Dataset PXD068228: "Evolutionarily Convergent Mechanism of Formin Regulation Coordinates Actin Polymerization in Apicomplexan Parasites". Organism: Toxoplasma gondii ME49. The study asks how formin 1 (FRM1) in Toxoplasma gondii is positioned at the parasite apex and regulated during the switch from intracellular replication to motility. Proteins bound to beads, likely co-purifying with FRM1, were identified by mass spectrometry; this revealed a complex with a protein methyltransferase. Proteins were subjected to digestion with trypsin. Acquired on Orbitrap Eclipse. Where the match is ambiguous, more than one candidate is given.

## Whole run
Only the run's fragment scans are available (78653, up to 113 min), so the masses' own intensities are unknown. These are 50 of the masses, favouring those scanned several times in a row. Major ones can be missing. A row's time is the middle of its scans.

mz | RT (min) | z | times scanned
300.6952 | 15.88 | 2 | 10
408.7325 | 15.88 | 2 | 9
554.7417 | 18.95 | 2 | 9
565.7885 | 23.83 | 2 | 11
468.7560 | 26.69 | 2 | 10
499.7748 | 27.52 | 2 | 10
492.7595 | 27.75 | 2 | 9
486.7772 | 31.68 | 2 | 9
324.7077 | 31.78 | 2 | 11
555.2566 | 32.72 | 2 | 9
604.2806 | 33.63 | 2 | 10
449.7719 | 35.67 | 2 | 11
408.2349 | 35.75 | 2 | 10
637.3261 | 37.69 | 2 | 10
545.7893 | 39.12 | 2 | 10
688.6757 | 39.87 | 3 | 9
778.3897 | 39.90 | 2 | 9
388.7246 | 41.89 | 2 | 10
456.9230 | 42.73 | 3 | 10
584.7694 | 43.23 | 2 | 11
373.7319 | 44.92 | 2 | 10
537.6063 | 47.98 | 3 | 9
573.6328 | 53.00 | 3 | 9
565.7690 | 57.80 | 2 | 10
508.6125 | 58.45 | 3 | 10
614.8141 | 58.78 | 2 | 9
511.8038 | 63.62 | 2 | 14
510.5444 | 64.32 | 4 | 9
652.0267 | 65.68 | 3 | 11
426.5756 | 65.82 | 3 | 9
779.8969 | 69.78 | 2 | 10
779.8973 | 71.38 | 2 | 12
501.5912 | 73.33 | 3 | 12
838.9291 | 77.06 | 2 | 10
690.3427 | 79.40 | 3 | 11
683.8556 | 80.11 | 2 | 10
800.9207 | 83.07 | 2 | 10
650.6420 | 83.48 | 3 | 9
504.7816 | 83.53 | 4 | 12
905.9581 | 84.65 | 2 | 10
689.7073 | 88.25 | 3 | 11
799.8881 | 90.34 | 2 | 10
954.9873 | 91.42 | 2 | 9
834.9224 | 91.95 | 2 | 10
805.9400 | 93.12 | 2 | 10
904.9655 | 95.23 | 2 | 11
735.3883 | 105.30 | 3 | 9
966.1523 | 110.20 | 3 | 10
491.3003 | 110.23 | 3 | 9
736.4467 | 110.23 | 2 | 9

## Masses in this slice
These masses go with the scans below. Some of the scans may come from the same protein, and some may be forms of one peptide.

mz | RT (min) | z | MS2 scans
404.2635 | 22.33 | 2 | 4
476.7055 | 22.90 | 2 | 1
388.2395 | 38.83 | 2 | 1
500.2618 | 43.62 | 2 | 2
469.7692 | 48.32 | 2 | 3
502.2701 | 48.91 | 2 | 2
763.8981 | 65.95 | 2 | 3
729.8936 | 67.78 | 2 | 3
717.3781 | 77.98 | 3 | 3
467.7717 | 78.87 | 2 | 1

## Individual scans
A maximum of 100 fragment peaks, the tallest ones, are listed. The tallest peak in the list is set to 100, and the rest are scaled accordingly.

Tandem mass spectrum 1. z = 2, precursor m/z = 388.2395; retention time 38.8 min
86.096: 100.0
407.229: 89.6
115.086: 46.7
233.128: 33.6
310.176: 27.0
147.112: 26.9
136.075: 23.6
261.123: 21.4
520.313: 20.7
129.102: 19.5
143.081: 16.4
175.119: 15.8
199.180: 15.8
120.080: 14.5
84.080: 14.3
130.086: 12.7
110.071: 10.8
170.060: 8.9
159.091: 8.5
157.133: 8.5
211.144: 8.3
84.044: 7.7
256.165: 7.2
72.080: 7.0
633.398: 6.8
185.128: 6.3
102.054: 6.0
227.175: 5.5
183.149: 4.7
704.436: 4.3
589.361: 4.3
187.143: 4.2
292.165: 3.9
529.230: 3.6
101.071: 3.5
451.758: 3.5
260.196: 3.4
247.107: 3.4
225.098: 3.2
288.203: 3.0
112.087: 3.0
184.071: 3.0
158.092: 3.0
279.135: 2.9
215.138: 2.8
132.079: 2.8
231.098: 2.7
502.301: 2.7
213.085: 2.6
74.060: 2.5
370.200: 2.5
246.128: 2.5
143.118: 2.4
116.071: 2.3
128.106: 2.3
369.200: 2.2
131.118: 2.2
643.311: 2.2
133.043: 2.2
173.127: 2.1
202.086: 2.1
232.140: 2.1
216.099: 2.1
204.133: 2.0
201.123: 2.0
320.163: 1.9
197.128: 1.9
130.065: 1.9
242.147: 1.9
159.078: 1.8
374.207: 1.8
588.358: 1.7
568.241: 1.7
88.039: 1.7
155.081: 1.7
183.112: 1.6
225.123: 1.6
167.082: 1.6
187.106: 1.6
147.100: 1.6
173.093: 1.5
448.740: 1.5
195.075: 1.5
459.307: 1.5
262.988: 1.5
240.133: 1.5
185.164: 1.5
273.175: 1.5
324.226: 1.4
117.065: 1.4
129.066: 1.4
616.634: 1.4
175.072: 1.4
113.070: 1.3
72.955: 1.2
Best candidate: AALLPYK, 0.99
Assignments:
84.080,imm(K-NH3)
86.096,imm(L/I)
115.086,a2+
129.102,y1-H2O+
130.086,y1-NH3+
136.075,imm(Y)
143.081,b2+
147.112,y1+
157.133,AL-CO internal
183.149,LP-CO internal
185.128,AL internal
199.180,LL-CO internal
211.144,LP internal
227.175,LL internal
233.128,PY-CO internal
256.165,b3+
261.123,PY internal
292.165,y2-H2O+
310.176,y2+
324.226,LLP internal
374.207,LPY internal
407.229,y3+
502.301,y4-H2O+
520.313,y4+
633.398,y5+
704.436,y6+

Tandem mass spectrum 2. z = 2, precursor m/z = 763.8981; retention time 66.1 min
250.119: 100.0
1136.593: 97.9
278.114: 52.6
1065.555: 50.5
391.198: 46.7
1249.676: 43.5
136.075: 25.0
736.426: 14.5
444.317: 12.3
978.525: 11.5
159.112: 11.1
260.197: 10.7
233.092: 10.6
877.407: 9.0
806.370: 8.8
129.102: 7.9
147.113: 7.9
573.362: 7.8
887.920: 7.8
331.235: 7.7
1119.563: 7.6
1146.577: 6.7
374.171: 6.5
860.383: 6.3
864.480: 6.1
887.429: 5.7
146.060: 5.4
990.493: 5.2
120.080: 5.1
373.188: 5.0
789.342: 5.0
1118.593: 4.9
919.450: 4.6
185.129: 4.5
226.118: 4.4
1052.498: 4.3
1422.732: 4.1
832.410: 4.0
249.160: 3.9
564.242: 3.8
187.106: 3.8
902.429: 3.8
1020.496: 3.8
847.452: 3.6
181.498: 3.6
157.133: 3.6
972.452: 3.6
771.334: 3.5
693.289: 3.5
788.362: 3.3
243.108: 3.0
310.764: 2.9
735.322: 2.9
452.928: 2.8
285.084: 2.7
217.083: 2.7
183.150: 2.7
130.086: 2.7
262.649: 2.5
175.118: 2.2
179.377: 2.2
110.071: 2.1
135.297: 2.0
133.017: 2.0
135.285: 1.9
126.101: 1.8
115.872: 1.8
Best candidate: NYIASNQYELALK, 0.99
Assignments:
129.102,y1-H2O+
130.086,y1-NH3+
136.075,imm(Y)
147.113,y1+
157.133,IA-CO internal
185.129,IA internal
243.108,NQ internal
250.119,a2+
260.197,y2+
278.114,b2+
331.235,y3+
373.188,b3-H2O+
374.171,b3-NH3+
391.198,b3+
444.317,y4+
573.362,y5+
736.426,y6+
847.452,y7-NH3+
864.480,y7+
978.525,y8+
1065.555,y9+
1118.593,y10-H2O+
1119.563,y10-NH3+
1136.593,y10+
1249.676,y11+

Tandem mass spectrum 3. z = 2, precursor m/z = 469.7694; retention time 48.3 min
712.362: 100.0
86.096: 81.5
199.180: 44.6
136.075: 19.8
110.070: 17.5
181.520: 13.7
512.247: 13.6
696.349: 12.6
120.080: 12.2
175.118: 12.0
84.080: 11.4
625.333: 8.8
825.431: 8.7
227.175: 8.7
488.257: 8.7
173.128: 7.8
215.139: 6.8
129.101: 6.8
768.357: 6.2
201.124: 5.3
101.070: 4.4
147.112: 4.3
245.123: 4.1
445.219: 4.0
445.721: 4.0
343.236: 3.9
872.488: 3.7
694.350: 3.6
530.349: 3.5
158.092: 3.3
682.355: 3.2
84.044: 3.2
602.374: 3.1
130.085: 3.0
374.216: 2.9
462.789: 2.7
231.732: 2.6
Best candidate: LISLSYSR, 0.99
Assignments:
86.096,imm(L/I)
136.075,imm(Y)
158.092,y1-NH3+
173.128,IS-CO internal
175.118,y1+
199.180,a2+
201.124,IS internal
227.175,b2+
245.123,y2-NH3+
512.247,y4+
625.333,y5+
694.350,y6-H2O+
712.362,y6+

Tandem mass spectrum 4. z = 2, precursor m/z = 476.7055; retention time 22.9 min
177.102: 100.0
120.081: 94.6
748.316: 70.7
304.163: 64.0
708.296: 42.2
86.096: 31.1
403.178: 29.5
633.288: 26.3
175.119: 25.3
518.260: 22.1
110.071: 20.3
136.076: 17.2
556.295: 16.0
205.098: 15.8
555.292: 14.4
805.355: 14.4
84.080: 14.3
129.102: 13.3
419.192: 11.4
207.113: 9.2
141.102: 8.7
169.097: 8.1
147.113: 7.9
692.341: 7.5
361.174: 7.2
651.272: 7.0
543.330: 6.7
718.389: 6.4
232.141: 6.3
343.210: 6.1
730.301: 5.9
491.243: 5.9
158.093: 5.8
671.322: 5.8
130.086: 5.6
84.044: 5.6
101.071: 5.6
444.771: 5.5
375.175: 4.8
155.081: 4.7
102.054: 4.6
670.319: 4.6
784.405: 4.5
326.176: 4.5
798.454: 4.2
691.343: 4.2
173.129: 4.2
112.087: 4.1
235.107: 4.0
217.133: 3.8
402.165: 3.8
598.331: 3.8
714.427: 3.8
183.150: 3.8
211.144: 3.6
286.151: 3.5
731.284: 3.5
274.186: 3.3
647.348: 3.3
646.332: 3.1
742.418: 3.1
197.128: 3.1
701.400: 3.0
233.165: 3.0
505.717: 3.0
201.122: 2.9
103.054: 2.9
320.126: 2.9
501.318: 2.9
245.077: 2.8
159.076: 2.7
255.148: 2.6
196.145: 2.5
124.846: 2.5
Best candidate: GFDDVDER, 0.99
Assignments:
84.044,imm(E-H2O)
102.054,imm(E)
112.087,imm(R-NH3)
120.081,imm(F)
158.093,y1-NH3+
175.119,y1+
177.102,a2+
205.098,b2+
245.077,DE internal
286.151,y2-H2O+
304.163,y2+
320.126,b3+
402.165,y3-NH3+
419.192,y3+
518.260,y4+
633.288,y5+
730.301,y6-H2O+
731.284,y6-NH3+
748.316,y6+

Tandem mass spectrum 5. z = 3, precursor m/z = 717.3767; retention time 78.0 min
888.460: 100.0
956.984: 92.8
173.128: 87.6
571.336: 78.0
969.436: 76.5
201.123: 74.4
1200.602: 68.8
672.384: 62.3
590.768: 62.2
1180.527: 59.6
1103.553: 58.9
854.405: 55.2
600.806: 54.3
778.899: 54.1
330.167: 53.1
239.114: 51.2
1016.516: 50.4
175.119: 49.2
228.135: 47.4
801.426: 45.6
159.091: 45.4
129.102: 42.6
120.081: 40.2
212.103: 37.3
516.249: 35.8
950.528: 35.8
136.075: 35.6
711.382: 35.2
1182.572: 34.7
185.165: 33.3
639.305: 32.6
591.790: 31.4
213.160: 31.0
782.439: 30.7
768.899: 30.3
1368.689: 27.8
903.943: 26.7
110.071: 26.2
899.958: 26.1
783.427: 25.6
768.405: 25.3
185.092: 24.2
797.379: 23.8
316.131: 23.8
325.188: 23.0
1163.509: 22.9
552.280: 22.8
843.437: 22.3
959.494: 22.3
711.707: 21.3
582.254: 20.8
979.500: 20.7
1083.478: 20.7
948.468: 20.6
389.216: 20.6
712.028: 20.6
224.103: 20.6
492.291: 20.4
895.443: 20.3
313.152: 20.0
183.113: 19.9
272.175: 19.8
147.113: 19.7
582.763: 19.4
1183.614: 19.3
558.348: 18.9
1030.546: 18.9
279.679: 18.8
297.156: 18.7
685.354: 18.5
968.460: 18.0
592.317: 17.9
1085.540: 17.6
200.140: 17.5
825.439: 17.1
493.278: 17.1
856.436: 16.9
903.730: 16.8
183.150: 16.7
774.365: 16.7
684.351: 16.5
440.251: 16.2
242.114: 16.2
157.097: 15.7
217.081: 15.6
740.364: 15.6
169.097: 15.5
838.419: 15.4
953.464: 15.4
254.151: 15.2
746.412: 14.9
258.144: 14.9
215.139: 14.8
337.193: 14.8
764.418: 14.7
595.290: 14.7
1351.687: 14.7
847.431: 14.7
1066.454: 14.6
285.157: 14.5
Best candidate: VLGSTPVGAPAPSGASETPLWR, 0.99
Assignments:
159.091,imm(W)
175.119,y1+
185.165,a2+
213.160,b2+
224.103,PSG-H2O internal
228.135,VGA internal
242.114,PSG internal
254.151,PVG internal
258.144,LGS internal
297.156,GAPA internal
313.152,APSG internal
325.188,PVGA internal
440.251,b5-H2O+
493.278,PVGAPA internal
552.280,y10++
571.336,y4+
600.806,y11++
672.384,y5+
711.382,prec-H2O+++
711.707,prec-NH3+++
740.364,y15-NH3++
782.439,b9+
801.426,y6+
838.419,y17-NH3++
888.460,y7+
950.528,b11+
959.494,y8+
1016.516,y9+
1085.540,y10-H2O+
1103.553,y10+
1200.602,y11+
1368.689,y13+

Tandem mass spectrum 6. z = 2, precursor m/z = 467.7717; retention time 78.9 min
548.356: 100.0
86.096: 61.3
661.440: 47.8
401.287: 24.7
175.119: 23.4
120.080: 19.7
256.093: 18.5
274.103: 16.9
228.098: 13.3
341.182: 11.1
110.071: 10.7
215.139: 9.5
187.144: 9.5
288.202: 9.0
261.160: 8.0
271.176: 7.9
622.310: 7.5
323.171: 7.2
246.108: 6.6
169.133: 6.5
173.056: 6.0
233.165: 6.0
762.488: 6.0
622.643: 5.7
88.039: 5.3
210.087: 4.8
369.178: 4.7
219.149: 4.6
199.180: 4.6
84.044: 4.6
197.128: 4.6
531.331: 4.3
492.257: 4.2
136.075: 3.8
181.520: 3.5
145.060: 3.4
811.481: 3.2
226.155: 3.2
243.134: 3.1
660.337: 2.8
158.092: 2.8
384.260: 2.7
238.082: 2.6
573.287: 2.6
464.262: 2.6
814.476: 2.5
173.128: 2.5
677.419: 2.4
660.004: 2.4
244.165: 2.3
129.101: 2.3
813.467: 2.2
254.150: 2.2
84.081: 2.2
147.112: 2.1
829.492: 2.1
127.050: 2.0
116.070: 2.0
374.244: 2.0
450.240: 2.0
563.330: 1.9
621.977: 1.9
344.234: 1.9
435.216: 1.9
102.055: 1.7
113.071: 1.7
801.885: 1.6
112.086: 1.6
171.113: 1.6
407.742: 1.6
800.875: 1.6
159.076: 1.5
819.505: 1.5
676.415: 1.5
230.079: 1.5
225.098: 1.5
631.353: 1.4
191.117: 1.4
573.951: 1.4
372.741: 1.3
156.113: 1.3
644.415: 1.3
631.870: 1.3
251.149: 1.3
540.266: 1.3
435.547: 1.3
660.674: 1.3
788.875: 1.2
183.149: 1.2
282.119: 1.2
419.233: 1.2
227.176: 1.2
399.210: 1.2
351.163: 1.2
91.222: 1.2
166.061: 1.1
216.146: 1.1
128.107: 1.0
Best candidate: DGTLFLIR, 0.99
Assignments:
86.096,imm(L/I)
88.039,a1+
112.086,imm(R-NH3)
120.080,imm(F)
145.060,a2+
158.092,y1-NH3+
159.076,GT internal
173.056,b2+
175.119,y1+
187.144,TL-CO internal
197.128,TL-H2O internal
199.180,LI-CO internal
215.139,TL internal
227.176,LI internal
233.165,LF-CO internal
246.108,a3+
256.093,b3-H2O+
261.160,LF internal
271.176,y2-NH3+
274.103,b3+
288.202,y2+
369.178,b4-H2O+
372.741,y6-H2O++
374.244,LFL internal
384.260,y3-NH3+
401.287,y3+
531.331,y4-NH3+
548.356,y4+
644.415,y5-NH3+
661.440,y5+
762.488,y6+
819.505,y7+

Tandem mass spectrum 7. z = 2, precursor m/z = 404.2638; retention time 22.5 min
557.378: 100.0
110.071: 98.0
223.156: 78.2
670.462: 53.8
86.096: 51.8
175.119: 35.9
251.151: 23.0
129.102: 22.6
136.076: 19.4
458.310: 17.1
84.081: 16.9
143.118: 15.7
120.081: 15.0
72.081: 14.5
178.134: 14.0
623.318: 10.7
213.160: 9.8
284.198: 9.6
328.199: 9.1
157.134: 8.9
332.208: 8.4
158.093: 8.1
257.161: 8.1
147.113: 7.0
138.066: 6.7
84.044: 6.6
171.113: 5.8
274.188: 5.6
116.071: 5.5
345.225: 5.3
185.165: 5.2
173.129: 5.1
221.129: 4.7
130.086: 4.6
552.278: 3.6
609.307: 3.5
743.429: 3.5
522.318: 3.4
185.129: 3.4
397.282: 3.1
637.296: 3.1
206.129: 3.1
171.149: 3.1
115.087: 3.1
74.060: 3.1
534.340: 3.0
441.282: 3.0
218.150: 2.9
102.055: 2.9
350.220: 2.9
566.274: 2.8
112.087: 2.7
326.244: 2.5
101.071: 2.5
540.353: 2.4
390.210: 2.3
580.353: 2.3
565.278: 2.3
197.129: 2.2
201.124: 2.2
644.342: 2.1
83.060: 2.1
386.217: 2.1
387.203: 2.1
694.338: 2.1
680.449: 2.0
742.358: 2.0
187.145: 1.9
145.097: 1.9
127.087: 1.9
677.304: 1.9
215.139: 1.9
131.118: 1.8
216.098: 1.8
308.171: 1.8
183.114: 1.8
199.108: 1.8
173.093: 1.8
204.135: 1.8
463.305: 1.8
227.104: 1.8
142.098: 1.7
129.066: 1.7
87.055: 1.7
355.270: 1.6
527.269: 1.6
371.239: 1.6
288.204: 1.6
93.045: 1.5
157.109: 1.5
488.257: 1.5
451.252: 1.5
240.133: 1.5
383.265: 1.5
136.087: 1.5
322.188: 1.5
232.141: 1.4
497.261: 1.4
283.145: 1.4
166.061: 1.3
Best candidate: HIVLAVR, 0.99
Assignments:
72.081,imm(V)
86.096,imm(L/I)
110.071,imm(H)
112.087,imm(R-NH3)
143.118,AV-CO internal
157.109,y1-H2O+
157.134,LA-CO internal
158.093,y1-NH3+
171.113,AV internal
175.119,y1+
185.129,LA internal
185.165,IV-CO internal
213.160,IV internal
223.156,a2+
251.151,b2+
257.161,y2-NH3+
274.188,y2+
284.198,VLA internal
326.244,IVL internal
328.199,y3-NH3+
332.208,b3-H2O+
345.225,y3+
350.220,b3+
383.265,VLAV internal
397.282,IVLA internal
441.282,y4-NH3+
458.310,y4+
463.305,b4+
534.340,b5+
540.353,y5-NH3+
557.378,y5+
670.462,y6+

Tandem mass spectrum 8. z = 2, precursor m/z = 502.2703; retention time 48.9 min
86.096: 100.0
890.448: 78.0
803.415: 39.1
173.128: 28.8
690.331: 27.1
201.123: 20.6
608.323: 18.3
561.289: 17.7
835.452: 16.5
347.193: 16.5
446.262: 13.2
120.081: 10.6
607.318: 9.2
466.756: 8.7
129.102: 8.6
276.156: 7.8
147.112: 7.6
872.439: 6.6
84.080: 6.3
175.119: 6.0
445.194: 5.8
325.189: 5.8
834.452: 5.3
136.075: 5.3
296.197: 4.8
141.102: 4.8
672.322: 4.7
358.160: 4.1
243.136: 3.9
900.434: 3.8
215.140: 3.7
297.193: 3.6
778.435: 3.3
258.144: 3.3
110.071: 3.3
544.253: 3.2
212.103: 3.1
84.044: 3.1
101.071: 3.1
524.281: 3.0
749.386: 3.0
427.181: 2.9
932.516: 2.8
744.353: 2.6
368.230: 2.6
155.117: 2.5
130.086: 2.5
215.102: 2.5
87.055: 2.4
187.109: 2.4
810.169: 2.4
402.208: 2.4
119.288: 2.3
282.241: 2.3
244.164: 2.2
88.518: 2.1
Best candidate: ISLEDVAEK, 0.99
Assignments:
84.044,imm(E-H2O)
84.080,imm(K-NH3)
86.096,imm(L/I)
129.102,y1-H2O+
130.086,y1-NH3+
147.112,y1+
173.128,a2+
187.109,DV-CO internal
201.123,b2+
215.102,DV internal
215.140,LE-CO internal
243.136,LE internal
258.144,y2-H2O+
276.156,y2+
296.197,b3-H2O+
347.193,y3+
358.160,LED internal
402.208,y7++
445.194,SLED internal
446.262,y4+
561.289,y5+
672.322,y6-H2O+
690.331,y6+
803.415,y7+
872.439,y8-H2O+
890.448,y8+

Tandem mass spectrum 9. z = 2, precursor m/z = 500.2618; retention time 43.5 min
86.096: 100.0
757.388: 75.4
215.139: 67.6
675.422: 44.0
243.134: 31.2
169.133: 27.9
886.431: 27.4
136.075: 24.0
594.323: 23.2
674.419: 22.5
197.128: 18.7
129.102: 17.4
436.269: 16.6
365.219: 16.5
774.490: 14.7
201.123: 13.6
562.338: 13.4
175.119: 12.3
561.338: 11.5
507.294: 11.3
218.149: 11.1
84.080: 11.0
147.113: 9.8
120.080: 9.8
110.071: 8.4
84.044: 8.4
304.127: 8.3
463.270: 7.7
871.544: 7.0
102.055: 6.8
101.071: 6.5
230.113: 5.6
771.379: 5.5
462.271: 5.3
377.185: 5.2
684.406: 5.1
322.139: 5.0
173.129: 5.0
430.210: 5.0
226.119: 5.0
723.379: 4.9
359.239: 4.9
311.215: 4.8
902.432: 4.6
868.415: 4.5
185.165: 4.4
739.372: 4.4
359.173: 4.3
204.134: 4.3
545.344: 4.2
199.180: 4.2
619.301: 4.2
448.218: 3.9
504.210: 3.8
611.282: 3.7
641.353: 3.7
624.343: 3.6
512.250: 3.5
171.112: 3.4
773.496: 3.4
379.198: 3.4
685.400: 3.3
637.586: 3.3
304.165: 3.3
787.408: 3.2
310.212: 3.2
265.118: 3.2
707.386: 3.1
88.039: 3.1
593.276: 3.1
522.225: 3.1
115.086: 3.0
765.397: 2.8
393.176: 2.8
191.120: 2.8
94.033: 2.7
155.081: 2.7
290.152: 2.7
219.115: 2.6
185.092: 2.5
Best candidate: LEYSAAFAK, 0.99
Assignments:
84.044,imm(E-H2O)
84.080,imm(K-NH3)
86.096,imm(L/I)
102.055,imm(E)
120.080,imm(F)
129.102,y1-H2O+
136.075,imm(Y)
147.113,y1+
201.123,y2-NH3+
215.139,a2+
218.149,y2+
219.115,AF internal
230.113,SAA internal
243.134,b2+
290.152,AAF internal
304.127,YSA-H2O internal
322.139,YSA internal
365.219,y3+
377.185,SAAF internal
379.198,y7++
393.176,YSAA internal
507.294,y5+
594.323,y6+
739.372,y7-H2O+
757.388,y7+
868.415,y8-H2O+
886.431,y8+

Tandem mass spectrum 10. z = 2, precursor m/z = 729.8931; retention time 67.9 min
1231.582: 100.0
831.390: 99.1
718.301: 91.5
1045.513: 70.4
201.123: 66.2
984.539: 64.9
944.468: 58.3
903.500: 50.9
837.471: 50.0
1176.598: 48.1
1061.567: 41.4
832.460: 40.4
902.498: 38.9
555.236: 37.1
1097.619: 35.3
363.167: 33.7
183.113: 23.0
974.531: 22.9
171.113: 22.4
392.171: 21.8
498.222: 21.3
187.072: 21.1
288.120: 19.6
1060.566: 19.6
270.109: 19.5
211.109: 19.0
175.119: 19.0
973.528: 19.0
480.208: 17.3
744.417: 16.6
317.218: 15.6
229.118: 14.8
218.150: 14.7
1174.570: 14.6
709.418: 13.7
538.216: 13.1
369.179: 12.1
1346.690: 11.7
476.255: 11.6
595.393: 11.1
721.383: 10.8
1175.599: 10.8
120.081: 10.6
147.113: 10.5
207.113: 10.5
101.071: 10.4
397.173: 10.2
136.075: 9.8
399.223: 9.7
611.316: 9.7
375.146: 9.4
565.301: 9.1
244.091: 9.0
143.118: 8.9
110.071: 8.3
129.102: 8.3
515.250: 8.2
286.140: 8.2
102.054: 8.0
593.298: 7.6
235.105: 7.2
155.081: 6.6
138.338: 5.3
Best candidate: LGLDSAASAENIVAK, 0.99
Assignments:
102.054,imm(E)
129.102,y1-H2O+
143.118,a2+
147.113,y1+
171.113,b2+
201.123,y2-NH3+
218.150,y2+
317.218,y3+
399.223,b4+
721.383,prec-NH3++
744.417,y7+
902.498,y9+
973.528,y10+
974.531,y10+ iso1
1060.566,y11+
1175.599,y12+

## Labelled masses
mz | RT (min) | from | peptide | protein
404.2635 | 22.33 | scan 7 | HIVLAVR | PCI domain-containing protein (S8G8Q2)
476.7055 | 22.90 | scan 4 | GFDDVDER | PCI domain-containing protein (S8G8Q2)
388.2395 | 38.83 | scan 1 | AALLPYK | PCI domain-containing protein (S8G8Q2)
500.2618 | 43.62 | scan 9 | LEYSAAFAK | PCI domain-containing protein (S8G8Q2)
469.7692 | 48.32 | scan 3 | LISLSYSR | PCI domain-containing protein (S8G8Q2)
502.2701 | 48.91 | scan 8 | ISLEDVAEK | PCI domain-containing protein (S8G8Q2)
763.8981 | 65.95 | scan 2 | NYIASNQYELALK | PCI domain-containing protein (S8G8Q2)
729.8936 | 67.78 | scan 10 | LGLDSAASAENIVAK | PCI domain-containing protein (S8G8Q2)
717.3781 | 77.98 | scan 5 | VLGSTPVGAPAPSGASETPLWR | PCI domain-containing protein (S8G8Q2)
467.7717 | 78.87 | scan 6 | DGTLFLIR | PCI domain-containing protein (S8G8Q2)

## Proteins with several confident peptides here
- Scans 1, 2, 3, 4, 5, 6, 7, 8, 9 and 10: 10 peptides of PCI domain-containing protein (TGME49_292220, S8G8Q2). These scans cover residues 195-216, 275-287, 319-327, 376-389, 410-417, 430-461 and 527-534 of its 558 residues.